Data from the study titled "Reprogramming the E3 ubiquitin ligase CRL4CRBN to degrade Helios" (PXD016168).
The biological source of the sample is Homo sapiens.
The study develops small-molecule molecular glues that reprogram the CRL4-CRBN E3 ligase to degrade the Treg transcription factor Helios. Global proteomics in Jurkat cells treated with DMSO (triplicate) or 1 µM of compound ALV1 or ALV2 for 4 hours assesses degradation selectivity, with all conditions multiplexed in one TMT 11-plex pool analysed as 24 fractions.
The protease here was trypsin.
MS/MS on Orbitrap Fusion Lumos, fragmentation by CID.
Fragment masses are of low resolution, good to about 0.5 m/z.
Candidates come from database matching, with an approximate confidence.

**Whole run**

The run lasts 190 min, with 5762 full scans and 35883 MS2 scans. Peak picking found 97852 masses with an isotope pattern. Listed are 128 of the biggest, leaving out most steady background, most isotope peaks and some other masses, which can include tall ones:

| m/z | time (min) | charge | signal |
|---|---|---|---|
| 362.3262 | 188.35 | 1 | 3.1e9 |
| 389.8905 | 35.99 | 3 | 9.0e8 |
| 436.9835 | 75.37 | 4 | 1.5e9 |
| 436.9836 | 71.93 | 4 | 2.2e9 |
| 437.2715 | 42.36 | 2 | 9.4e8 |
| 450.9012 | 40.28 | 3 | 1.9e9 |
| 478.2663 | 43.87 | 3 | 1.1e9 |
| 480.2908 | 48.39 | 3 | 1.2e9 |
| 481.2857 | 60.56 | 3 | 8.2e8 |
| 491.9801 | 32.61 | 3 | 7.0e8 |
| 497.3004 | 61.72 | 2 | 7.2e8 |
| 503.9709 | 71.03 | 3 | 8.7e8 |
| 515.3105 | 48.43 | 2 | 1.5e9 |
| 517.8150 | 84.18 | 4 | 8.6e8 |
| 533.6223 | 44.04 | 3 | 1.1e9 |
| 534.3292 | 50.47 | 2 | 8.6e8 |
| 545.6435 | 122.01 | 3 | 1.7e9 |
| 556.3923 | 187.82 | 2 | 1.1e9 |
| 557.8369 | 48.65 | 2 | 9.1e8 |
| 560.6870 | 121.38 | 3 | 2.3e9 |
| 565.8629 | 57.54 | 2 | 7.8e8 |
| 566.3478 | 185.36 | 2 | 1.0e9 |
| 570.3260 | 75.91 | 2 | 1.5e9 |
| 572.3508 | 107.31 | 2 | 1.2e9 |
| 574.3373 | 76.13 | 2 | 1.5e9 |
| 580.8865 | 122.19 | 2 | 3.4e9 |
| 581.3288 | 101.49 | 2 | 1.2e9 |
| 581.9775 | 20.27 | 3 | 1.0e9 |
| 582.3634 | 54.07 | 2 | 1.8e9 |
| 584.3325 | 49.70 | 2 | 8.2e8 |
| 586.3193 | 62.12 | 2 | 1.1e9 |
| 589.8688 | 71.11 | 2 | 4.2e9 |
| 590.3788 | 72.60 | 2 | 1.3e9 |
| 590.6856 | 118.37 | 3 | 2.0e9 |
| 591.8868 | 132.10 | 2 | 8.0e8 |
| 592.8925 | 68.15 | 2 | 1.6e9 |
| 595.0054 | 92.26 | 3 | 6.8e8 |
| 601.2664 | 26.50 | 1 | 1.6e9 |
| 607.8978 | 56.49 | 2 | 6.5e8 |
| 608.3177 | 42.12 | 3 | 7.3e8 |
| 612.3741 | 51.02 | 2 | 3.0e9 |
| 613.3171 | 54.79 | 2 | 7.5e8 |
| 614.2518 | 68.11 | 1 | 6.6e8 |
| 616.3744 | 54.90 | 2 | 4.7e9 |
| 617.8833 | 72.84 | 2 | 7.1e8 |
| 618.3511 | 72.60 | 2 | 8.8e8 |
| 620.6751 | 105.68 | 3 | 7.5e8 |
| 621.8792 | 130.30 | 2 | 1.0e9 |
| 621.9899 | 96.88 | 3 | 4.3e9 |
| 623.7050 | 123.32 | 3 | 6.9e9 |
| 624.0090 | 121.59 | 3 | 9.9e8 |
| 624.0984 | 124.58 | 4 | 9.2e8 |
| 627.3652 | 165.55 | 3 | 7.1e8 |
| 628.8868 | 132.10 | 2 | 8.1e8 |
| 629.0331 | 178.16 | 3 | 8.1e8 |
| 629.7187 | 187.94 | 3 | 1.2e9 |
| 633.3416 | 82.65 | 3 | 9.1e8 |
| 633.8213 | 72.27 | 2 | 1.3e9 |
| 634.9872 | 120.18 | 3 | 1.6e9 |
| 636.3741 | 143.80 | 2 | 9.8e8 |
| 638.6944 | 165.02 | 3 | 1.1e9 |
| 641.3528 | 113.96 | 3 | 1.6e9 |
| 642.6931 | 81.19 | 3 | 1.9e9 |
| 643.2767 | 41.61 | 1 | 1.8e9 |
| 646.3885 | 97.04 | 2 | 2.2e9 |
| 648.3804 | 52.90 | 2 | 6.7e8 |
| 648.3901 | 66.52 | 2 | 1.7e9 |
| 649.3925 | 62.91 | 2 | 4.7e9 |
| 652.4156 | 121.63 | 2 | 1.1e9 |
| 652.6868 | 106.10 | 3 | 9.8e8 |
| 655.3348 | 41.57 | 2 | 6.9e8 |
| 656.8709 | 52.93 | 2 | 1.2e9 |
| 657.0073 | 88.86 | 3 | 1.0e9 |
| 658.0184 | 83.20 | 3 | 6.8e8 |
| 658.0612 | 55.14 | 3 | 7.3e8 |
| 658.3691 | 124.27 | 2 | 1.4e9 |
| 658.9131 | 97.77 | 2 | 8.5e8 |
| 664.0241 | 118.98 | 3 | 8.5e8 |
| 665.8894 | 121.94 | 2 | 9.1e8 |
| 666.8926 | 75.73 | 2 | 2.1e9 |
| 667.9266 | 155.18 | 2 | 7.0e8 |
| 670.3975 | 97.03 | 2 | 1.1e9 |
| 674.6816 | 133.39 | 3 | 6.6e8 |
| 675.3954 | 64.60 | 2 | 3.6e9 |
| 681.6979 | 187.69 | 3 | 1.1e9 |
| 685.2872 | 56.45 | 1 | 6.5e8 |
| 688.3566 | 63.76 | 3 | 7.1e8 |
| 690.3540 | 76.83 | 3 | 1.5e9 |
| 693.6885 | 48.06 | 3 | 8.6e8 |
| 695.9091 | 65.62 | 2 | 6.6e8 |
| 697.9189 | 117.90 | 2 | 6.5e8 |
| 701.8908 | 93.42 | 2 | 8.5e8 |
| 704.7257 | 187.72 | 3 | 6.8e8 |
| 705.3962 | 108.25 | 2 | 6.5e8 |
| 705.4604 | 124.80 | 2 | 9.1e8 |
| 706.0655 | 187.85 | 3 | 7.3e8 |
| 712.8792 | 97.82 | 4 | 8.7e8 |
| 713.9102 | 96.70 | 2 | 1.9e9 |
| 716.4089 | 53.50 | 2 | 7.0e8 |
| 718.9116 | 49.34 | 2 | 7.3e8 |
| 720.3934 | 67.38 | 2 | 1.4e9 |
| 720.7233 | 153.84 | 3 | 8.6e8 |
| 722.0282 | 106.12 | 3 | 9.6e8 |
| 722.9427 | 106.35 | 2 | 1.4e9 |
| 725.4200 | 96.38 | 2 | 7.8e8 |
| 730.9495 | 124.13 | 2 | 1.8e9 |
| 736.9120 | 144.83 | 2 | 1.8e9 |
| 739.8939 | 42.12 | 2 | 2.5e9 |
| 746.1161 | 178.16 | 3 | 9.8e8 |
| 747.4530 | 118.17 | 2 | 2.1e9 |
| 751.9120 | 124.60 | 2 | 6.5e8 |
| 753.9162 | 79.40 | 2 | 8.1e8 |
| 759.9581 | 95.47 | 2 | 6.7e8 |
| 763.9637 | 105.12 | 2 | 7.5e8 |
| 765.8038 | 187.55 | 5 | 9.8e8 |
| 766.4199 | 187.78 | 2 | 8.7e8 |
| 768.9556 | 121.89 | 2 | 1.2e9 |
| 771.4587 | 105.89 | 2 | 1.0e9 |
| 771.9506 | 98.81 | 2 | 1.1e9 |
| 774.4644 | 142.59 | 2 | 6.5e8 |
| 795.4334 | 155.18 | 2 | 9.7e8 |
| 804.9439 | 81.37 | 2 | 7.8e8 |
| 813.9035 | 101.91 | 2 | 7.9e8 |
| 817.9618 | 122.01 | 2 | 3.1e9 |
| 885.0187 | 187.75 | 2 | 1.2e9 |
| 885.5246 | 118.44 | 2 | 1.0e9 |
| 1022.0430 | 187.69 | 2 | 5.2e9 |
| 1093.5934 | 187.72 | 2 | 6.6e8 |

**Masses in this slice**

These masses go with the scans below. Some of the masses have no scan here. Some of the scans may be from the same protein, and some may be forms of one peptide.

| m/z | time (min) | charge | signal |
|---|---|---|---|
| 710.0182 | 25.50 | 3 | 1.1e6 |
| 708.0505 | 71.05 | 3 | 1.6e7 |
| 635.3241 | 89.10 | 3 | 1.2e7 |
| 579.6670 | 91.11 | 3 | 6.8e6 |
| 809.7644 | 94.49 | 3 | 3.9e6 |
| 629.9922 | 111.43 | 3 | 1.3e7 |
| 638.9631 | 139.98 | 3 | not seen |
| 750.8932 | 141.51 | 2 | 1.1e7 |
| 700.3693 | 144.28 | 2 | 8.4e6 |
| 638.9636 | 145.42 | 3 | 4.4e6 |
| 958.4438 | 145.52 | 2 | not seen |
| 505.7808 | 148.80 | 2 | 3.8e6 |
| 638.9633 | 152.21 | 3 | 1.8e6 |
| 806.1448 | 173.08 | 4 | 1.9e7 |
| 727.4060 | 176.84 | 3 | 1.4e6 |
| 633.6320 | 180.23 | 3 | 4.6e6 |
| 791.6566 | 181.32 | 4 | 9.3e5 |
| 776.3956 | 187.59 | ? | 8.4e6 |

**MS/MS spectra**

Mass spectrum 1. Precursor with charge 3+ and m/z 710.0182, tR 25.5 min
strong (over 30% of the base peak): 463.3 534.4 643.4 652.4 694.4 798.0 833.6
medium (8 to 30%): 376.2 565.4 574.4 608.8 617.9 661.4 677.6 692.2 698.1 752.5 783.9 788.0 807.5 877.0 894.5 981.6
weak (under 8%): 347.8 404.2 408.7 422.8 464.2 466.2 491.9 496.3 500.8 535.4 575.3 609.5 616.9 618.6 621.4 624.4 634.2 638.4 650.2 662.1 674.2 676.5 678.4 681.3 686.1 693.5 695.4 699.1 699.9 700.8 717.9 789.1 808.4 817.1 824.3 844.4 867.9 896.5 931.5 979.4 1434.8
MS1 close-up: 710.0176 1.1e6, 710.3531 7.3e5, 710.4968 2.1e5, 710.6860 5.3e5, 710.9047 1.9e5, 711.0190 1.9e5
Peak assignments:
* 347.8 = y4++
* 376.2 = y1+
* 422.8 = b5++
* 463.3 = y2+
* 464.2 = y2+ isotope
* 466.2 = b6++
* 496.3 = b2+
* 500.8 = b7-H2O++
* 534.4 = y3+
* 535.4 = y3+ isotope
* 565.4 = b8-H2O++
* 574.4 = b8++
* 608.8 = b9-H2O++
* 617.9 = b9++
* 624.4 = b3+
* 652.4 = b10-H2O++
* 661.4 = b10++
* 676.5 = y4-H2O+
* 681.3 = b4+
* 694.4 = y4+
* 695.4 = y4+ isotope
* 717.9 = b11++
* 798.0 = b12++
* 807.5 = y5+
* 808.4 = y5+ isotope
* 817.1 = y13++
* 833.6 = b13++
* 844.4 = b5+
* 867.9 = b14-H2O++
* 877.0 = b14++
* 894.5 = y6+
* 931.5 = b6+
* 981.6 = y7+
* 1434.8 = b11+
First choice: (tmt)-EHQGYSSESSIC(cam)ASK(tmt) - 0.99

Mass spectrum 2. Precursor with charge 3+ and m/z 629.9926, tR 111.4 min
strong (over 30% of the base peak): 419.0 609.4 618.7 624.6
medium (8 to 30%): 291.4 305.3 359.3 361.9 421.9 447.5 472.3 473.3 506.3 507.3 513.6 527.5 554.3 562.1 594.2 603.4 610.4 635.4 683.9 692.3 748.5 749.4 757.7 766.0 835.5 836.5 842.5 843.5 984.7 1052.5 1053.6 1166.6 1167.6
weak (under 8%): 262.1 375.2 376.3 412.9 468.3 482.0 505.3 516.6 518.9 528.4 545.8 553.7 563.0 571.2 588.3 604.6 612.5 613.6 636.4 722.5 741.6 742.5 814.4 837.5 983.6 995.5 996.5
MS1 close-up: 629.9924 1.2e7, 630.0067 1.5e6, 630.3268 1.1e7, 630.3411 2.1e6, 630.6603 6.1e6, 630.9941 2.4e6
Peak assignments:
* 262.1 = y2+
* 305.3 = b3++
* 359.3 = b1+
* 361.9 = b4++
* 375.2 = y3+
* 419.0 = b5++
* 447.5 = b6++
* 472.3 = b2+
* 506.3 = y4+
* 527.5 = b7++
* 609.4 = b3+
* 610.4 = b3+ isotope
* 618.7 = b9-H2O++ or b9-NH3++
* 635.4 = y5+
* 692.3 = b10++
* 722.5 = b4+
* 748.5 = y6+
* 757.7 = b11++
* 835.5 = y7+
* 995.5 = y8+
* 1052.5 = y9+
* 1053.6 = b7+
* 1166.6 = y10+
First choice: (tmt)-EIHLNGC(cam)SLEMLSR - 0.99

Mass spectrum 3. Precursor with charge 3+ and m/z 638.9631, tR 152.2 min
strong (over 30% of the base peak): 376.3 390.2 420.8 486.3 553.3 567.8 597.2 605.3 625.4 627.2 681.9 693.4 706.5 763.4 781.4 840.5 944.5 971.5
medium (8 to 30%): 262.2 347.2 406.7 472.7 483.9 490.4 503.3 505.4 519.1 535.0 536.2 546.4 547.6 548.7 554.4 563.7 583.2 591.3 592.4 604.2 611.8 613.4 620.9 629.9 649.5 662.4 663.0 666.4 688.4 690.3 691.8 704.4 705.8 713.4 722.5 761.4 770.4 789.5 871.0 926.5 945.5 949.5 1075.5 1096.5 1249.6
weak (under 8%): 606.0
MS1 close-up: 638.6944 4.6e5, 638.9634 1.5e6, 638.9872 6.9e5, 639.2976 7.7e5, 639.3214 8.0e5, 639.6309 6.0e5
Peak assignments:
* 262.2 = y2+
* 390.2 = y3+
* 472.7 = y7++
* 486.3 = b6++
* 546.4 = b3+
* 553.3 = y4+
* 554.4 = y4+ isotope
* 567.8 = b7++
* 611.8 = y9++
* 625.4 = b8++
* 666.4 = y5+
* 681.9 = b9++
* 693.4 = b4+
* 763.4 = b10++
* 781.4 = y6+
* 840.5 = b5+
* 871.0 = b12++
* 926.5 = y7-H2O+
* 944.5 = y7+
* 945.5 = y7+ isotope
* 971.5 = b6+
* 1075.5 = y8+
* 1249.6 = b8+
First choice: (tmt)-MGQM(ox)FMYDLYQSR - 0.55 / (tmt)-M(ox)GQMFMYDLYQSR - 0.40
The fragments leave the site open.

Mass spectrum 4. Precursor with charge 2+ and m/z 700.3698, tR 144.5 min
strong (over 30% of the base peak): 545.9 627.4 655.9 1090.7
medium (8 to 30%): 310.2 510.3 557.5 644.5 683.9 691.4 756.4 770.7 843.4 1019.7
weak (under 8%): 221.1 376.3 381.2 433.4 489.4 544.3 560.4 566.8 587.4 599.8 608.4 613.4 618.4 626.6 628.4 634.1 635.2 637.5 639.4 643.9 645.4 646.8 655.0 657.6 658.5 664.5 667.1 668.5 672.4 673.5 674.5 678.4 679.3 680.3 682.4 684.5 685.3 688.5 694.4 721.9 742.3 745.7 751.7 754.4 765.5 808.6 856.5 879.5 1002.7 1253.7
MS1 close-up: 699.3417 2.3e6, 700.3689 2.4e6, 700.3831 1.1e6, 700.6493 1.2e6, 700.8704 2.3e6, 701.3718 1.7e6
Peak assignments:
* 310.2 = y3+
* 381.2 = y4+
* 544.3 = y5+
* 557.5 = b3+
* 626.6 = b4-H2O+
* 644.5 = b4+
* 645.4 = b4+ isotope
* 691.4 = p-H2O++
* 756.4 = y7+
* 843.4 = y8+
* 856.5 = b6+
* 1019.7 = b7+
* 1090.7 = b8+
* 1253.7 = b9+
First choice: (tmt)-LTISPDYAYGA - 0.99

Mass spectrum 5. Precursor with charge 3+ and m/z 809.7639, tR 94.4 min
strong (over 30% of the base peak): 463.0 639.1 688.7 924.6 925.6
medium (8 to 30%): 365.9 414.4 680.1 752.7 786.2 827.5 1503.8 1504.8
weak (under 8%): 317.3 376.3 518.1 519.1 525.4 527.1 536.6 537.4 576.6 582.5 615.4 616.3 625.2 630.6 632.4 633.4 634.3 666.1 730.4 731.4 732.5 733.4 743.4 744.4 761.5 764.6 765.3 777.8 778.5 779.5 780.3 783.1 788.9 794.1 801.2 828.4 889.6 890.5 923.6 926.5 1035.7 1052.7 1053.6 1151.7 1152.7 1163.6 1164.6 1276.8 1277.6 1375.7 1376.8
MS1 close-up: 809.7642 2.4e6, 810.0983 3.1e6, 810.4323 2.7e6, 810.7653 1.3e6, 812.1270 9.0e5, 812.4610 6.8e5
Peak assignments:
* 365.9 = y4++
* 376.3 = y1+
* 414.4 = y5++
* 463.0 = y6++
* 576.6 = y8++
* 582.5 = b8++
* 632.4 = b4+
* 633.4 = y3+
* 634.3 = y3+ isotope
* 639.1 = b9++
* 688.7 = b10++
* 730.4 = y4+
* 731.4 = y4+ isotope
* 752.7 = b11++
* 761.5 = b5+
* 827.5 = y5+
* 828.4 = y5+ isotope
* 924.6 = y6+
* 925.6 = y6+ isotope
* 1052.7 = y7+
* 1151.7 = y8+
* 1163.6 = b8+
* 1164.6 = b8+ isotope
* 1276.8 = b9+
* 1375.7 = b10+
* 1376.8 = b10+ isotope
* 1503.8 = b11+
First choice: (tmt)-TTSLEQC(cam)NIVQPPPPC(cam)K(tmt) - 0.99

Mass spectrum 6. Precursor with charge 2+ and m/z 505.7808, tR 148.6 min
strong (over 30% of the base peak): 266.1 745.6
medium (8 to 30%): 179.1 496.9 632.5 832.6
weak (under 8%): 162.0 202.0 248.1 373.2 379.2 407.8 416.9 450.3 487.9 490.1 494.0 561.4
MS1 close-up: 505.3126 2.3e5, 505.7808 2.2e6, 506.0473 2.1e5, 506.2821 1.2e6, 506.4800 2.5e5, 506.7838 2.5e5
Peak assignments:
* 179.1 = y1+
* 248.1 = y2-H2O+
* 266.1 = y2+
* 379.2 = y3+
* 450.3 = y4+
* 496.9 = p-H2O++
* 561.4 = b3+
* 632.5 = b4+
* 745.6 = b5+
* 832.6 = b6+
First choice: (tmt)-ALFAISC(cam) - 0.99

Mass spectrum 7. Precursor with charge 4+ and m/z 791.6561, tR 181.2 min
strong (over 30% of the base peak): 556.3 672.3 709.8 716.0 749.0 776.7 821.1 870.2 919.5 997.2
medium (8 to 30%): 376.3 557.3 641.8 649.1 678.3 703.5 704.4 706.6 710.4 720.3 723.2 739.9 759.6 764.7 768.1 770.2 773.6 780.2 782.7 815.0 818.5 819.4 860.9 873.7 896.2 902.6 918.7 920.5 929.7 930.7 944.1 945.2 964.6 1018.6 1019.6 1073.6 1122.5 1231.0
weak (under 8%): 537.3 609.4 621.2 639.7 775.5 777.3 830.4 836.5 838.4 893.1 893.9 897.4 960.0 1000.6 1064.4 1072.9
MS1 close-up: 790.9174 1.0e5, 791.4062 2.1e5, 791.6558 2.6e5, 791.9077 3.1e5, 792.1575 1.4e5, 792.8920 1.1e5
Peak assignments:
* 556.3 = y5+
* 557.3 = y5+ isotope
* 703.5 = y6+
* 704.4 = y6+ isotope
* 716.0 = b10++ or b17+++
* 749.0 = b18+++
* 818.5 = y7+
* 819.4 = y7+ isotope
* 821.1 = b20+++
* 836.5 = b13++
* 870.2 = b21+++
* 893.1 = b14++
* 919.5 = y8+
* 920.5 = y8+ isotope
* 945.2 = y25+++ or b23+++
* 997.2 = b25+++
* 1000.6 = y9-H2O+
* 1018.6 = y9+
* 1019.6 = y9+ isotope
* 1122.5 = b18++
First choice: (tmt)-TEHSPFHEHVLGALC(cam)SLVTDFPQGVR via the M+1 peak - 0.99

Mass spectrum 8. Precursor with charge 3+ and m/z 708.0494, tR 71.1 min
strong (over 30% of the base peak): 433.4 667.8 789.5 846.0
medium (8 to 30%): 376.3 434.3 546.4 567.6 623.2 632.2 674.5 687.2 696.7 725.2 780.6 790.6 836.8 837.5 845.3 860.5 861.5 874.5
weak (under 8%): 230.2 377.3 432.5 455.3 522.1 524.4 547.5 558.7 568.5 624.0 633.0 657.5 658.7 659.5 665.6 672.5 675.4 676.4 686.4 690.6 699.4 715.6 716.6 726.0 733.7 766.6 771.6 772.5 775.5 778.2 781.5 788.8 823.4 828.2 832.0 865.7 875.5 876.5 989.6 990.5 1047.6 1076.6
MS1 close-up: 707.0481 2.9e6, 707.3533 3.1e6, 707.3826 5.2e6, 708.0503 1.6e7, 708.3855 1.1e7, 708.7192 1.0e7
Peak assignments:
* 376.3 = y1+
* 377.3 = y1+ isotope
* 433.4 = y2+
* 434.3 = y2+ isotope
* 455.3 = b2+
* 546.4 = y3+
* 547.5 = y3+ isotope
* 567.6 = b8++
* 632.2 = b9++
* 667.8 = b10++
* 674.5 = y4+
* 715.6 = b4+
* 725.2 = b11++
* 771.6 = y5-H2O+
* 772.5 = y5-NH3+
* 789.5 = y5+
* 790.6 = y5+ isotope
* 836.8 = b13-H2O++ or b13-NH3++
* 845.3 = b13++
* 860.5 = y6+
* 989.6 = y7+
* 1076.6 = y8+
First choice: K(tmt)PLFC(cam)GNSEADQLGK(tmt) - 0.70 / (tmt)-KPLFC(cam)GNSEADQLGK(tmt) - 0.30
The fragments leave the site open.

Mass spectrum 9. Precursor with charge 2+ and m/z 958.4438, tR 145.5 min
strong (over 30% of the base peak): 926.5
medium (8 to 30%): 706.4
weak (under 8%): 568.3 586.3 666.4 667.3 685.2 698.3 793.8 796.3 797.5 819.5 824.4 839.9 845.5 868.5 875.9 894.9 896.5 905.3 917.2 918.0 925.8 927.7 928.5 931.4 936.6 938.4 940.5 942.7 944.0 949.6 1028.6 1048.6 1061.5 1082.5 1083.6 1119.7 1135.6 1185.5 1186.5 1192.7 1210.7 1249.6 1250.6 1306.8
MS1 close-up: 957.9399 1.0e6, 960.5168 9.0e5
Peak assignments: nothing assigned
First choice: not identified

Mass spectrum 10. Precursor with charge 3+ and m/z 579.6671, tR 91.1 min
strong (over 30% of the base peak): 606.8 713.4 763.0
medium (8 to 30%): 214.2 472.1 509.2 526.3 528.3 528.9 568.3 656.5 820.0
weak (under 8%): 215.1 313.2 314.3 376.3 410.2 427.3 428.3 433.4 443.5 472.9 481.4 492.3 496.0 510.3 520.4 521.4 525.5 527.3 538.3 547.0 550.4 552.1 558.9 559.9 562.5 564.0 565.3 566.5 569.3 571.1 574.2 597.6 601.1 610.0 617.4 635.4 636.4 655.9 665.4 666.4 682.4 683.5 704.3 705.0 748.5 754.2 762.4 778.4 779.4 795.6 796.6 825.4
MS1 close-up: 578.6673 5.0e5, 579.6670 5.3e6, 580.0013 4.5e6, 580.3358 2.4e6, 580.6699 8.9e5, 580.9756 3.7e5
Peak assignments:
* 214.2 = b2+
* 313.2 = b3+
* 376.3 = y1+
* 410.2 = b4-NH3+
* 427.3 = b4+
* 428.3 = b4+ isotope
* 433.4 = y2+
* 472.1 = y7++
* 509.2 = b5-NH3+
* 510.3 = b5-NH3+ isotope
* 520.4 = y3+
* 521.4 = y3+ isotope
* 526.3 = b5+
* 528.3 = y8++
* 606.8 = y10++
* 635.4 = y4+
* 636.4 = y4+ isotope
* 682.4 = b7+
* 795.6 = b8+
First choice: VNVNVGVLGHIDSGK(tmt) - 0.99

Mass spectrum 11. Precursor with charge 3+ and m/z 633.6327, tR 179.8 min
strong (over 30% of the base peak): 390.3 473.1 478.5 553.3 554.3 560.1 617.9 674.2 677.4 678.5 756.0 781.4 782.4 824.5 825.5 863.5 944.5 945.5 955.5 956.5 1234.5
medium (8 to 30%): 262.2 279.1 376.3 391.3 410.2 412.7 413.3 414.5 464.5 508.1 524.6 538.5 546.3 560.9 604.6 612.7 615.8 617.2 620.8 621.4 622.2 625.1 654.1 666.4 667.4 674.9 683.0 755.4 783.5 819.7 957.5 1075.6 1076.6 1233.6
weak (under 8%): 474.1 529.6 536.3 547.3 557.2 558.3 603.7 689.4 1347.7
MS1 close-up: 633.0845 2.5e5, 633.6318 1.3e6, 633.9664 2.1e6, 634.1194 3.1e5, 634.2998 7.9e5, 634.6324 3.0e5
Peak assignments:
* 262.2 = y2+
* 390.3 = y3+
* 412.7 = b5++
* 473.1 = y7++
* 478.5 = b6++
* 536.3 = y4-NH3+
* 538.5 = y8++
* 546.3 = b3+
* 547.3 = b3+ isotope
* 553.3 = y4+
* 554.3 = y4+ isotope
* 560.1 = b7++
* 617.2 = b8++
* 666.4 = y5+
* 674.2 = b9++
* 677.4 = b4+ or y10++
* 755.4 = b10++
* 781.4 = y6+
* 819.7 = b11++
* 824.5 = b5+
* 944.5 = y7+
* 955.5 = b6+
* 1075.6 = y8+
* 1233.6 = b8+
First choice: (tmt)-MGQMFMYDLYQSR - 0.99

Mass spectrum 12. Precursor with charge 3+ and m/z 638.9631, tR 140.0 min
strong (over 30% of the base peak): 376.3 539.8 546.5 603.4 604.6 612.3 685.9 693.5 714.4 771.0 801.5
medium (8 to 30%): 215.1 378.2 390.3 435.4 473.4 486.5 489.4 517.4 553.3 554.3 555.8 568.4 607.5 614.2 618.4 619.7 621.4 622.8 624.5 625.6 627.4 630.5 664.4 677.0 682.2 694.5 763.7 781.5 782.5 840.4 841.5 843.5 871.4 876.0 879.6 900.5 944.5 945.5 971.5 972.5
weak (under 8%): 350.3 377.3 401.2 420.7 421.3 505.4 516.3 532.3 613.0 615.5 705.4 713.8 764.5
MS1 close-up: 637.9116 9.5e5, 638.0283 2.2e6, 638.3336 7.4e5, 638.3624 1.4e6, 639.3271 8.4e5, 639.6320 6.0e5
Relative to scan 11, this peptide measures about 15.99 Da heavier. Recurring here: scan 11's b3+, y3+, y4+, y6+ and y7+. Moved by the same mass, divided by the ion's charge: that scan's b5+ to 840.4, b6+ to 971.5, b6++ to 486.5, b8++ to 625.6, b9++ to 682.2.
Peak assignments:
* 390.3 = y3+
* 486.5 = b6++
* 546.5 = b3+
* 553.3 = y4+
* 625.6 = b8++
* 682.2 = b9++
* 693.5 = b4+
* 694.5 = b4+ isotope
* 763.7 = b10++
* 764.5 = y6-NH3+
* 781.5 = y6+
* 782.5 = y6+ isotope
* 840.4 = b5+
* 944.5 = y7+
* 971.5 = b6+
First choice: (tmt)-MGQM(ox)FMYDLYQSR - 0.55 / (tmt)-M(ox)GQMFMYDLYQSR - 0.45
The fragments leave the site open.

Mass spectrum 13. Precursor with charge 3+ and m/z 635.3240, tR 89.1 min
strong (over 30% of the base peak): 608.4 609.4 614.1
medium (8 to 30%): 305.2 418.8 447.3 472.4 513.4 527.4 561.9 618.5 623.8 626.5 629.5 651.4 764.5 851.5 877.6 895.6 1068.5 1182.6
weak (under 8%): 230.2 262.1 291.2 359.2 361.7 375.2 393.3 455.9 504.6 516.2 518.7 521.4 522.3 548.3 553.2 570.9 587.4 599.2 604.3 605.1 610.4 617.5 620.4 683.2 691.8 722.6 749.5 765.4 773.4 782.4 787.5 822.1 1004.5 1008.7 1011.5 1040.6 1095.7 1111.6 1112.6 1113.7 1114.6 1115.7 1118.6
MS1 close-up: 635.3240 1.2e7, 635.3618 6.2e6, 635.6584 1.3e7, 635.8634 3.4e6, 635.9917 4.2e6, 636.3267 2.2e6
Relative to scan 2, the neutral mass is about 15.99 Da heavier. Shared peaks include scan 2's b4+, b4++, b5++, b6++, b7++, b10++, y2+ and y3+. Moved by the same mass: scan 2's y4+ to 522.3, y5+ to 651.4, y6+ to 764.5, y7+ to 851.5, y8+ to 1011.5.
Peak assignments:
* 262.1 = y2+
* 305.2 = b3++
* 359.2 = b1+
* 361.7 = b4++
* 375.2 = y3+
* 418.8 = b5++
* 447.3 = b6++
* 472.4 = b2+
* 522.3 = y4+
* 527.4 = b7++
* 561.9 = b8-H2O++
* 570.9 = b8++
* 618.5 = b9-H2O++
* 629.5 = p-H2O+++
* 651.4 = y5+
* 691.8 = b10++
* 722.6 = b4+
* 764.5 = y6+
* 773.4 = y13++
* 822.1 = b12++
* 851.5 = y7+
* 1011.5 = y8+
* 1068.5 = y9+
* 1182.6 = y10+
First choice: (tmt)-EIHLNGC(cam)SLEM(ox)LSR - 0.99

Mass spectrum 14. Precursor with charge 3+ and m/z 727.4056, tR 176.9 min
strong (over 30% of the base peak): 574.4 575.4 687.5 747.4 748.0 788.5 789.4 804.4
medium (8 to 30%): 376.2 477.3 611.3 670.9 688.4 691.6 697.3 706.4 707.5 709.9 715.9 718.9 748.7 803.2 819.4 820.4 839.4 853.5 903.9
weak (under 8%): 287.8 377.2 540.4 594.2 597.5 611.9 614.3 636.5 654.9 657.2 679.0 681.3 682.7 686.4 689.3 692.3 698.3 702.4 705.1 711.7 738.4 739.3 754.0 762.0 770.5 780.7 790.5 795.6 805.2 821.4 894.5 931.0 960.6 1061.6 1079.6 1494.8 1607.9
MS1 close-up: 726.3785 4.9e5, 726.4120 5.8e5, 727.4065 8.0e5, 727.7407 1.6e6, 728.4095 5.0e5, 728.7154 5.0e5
Peak assignments:
* 376.2 = y1+
* 377.2 = y1+ isotope
* 477.3 = y2+
* 574.4 = y3+
* 575.4 = y3+ isotope
* 687.5 = y4+
* 688.4 = y4+ isotope
* 697.3 = y10++
* 738.4 = b12-H2O++
* 747.4 = b12++
* 770.5 = b6-H2O+
* 788.5 = b6+
* 789.4 = b6+ isotope
* 804.4 = y12++ or b13++
* 839.4 = y13++
* 1061.6 = y7+
First choice: (tmt)-ESGATIPSFM(ox)NIIPTK(tmt) - 0.99

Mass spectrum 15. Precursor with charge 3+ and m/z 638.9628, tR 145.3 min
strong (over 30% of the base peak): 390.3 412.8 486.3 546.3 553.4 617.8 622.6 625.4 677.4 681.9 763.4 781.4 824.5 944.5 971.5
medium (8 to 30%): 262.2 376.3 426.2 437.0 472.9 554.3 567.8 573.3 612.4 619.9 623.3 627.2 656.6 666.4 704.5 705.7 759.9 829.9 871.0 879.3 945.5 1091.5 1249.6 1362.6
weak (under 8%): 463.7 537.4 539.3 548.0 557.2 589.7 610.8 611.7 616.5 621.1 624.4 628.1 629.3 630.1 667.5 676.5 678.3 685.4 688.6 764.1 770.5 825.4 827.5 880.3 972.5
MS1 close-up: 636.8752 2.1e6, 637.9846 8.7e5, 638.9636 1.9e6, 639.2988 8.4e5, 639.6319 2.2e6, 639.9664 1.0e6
Compared with scan 11, the neutral mass is about 15.99 Da heavier. Recurring here: that scan's b5++, y2+, y3+, y4+, y5+, y6+, y7+ and y7++. Shifted by that mass, divided by the ion's charge: that scan's b6+ to 971.5, b6++ to 486.3, b7++ to 567.8, b8+ to 1249.6, b8++ to 625.4.
Peak assignments:
* 262.2 = y2+
* 390.3 = y3+
* 412.8 = b5++
* 472.9 = y7++
* 486.3 = b6++
* 537.4 = y8-H2O++
* 546.3 = b3+ or y8++
* 553.4 = y4+
* 554.3 = y4+ isotope
* 567.8 = b7++
* 610.8 = y9-H2O++
* 616.5 = b8-H2O++
* 619.9 = y9++
* 625.4 = b8++
* 666.4 = y5+
* 667.5 = y5+ isotope
* 676.5 = y10-H2O++
* 677.4 = b4+
* 678.3 = b4+ isotope
* 681.9 = b9++
* 685.4 = y10++
* 763.4 = b10++
* 781.4 = y6+
* 824.5 = b5+
* 825.4 = b5+ isotope
* 827.5 = b11++
* 871.0 = b12++
* 944.5 = y7+
* 945.5 = y7+ isotope
* 971.5 = b6+
* 972.5 = b6+ isotope
* 1091.5 = y8+
* 1249.6 = b8+
* 1362.6 = b9+
First choice: (tmt)-MGQMFM(ox)YDLYQSR - 0.99

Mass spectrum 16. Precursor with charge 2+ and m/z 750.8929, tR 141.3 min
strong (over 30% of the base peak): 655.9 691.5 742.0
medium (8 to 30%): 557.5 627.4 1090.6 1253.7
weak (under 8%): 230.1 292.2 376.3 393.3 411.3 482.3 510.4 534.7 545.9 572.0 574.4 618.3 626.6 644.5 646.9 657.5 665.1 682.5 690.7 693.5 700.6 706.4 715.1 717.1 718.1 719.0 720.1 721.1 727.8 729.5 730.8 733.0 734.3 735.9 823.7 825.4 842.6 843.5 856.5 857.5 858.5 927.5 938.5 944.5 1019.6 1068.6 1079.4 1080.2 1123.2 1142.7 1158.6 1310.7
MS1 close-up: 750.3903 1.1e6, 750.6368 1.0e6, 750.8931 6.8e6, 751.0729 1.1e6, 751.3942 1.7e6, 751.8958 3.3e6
Compared with scan 4, this peptide measures about 101.05 Da heavier. The peaks in common include that scan's b3+, b4+, b7+, b8+ and b9+. Shifted by that mass: scan 4's y3+ to 411.3 (y4+ here), y4+ to 482.3 (y5+ here), y7+ to 857.5 (y8+ here), y8+ to 944.5 (y9+ here).
Peak assignments:
* 411.3 = y4+
* 482.3 = y5+
* 557.5 = b3+
* 627.4 = b4-NH3+ or y6-H2O+
* 644.5 = b4+
* 742.0 = p-H2O++
* 857.5 = y8+
* 858.5 = y8+ isotope
* 944.5 = y9+
* 1019.6 = b7+
* 1090.6 = b8+
* 1253.7 = b9+
* 1310.7 = b10+
First choice: (tmt)-LTISPDYAYGAT - 0.99

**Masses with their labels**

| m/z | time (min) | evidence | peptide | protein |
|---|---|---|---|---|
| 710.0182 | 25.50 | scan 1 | (tmt)-EHQGYSSESSIC(cam)ASK(tmt) | RLF |
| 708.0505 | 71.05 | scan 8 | K(tmt)PLFC(cam)GNSEADQLGK(tmt) (site uncertain) | CDK4 |
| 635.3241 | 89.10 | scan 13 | (tmt)-EIHLNGC(cam)SLEM(ox)LSR | CPSF2 |
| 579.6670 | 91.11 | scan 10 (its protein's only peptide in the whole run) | VNVNVGVLGHIDSGK(tmt) | EEFSEC (rests on one peptide) |
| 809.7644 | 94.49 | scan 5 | (tmt)-TTSLEQC(cam)NIVQPPPPC(cam)K(tmt) | RLF |
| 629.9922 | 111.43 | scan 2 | (tmt)-EIHLNGC(cam)SLEMLSR | CPSF2 |
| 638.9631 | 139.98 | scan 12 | (tmt)-MGQM(ox)FMYDLYQSR (site uncertain) | CPSF2 |
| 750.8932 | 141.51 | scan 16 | (tmt)-LTISPDYAYGAT | FKBP1A (or a close relative) |
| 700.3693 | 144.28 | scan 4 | (tmt)-LTISPDYAYGA | FKBP1A (or a close relative) |
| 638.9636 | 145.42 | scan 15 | (tmt)-MGQMFM(ox)YDLYQSR | CPSF2 |
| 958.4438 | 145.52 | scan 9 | unassigned | - |
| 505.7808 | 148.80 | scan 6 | (tmt)-ALFAISC(cam) | HSPBP1 |
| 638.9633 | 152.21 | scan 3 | (tmt)-MGQM(ox)FMYDLYQSR (site uncertain) | CPSF2 |
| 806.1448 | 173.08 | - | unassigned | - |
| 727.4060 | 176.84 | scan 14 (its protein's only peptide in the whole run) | (tmt)-ESGATIPSFM(ox)NIIPTK(tmt) | ATP6V0A2 (rests on one peptide) |
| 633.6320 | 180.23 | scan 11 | (tmt)-MGQMFMYDLYQSR | CPSF2 |
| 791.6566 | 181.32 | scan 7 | (tmt)-TEHSPFHEHVLGALC(cam)SLVTDFPQGVR via the M+1 peak | HSPBP1 |
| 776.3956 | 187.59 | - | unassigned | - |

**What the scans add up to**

- Scans 1 and 5: 2 peptides of Zinc finger protein Rlf (RLF, Q13129). These scans cover residues 1038-1052 and 1680-1696 of its 1914 residues.
- Scans 2, 3, 11, 12, 13 and 15: 2 peptides of Cleavage and polyadenylation specificity factor subunit 2 (CPSF2, Q9P2I0). These scans cover residues 93-105 and 181-194 of its 782 residues.
- Scans 4 and 16: 2 peptides of Peptidyl-prolyl cis-trans isomerase FKBP1A (FKBP1A, P62942). These scans cover residues 75-86 of its 108 residues. Each could also come from a close relative.
- Scans 6 and 7: 2 peptides of Hsp70-binding protein 1 (HSPBP1, Q9NZL4). These scans cover residues 208-214 and 283-308 of its 359 residues.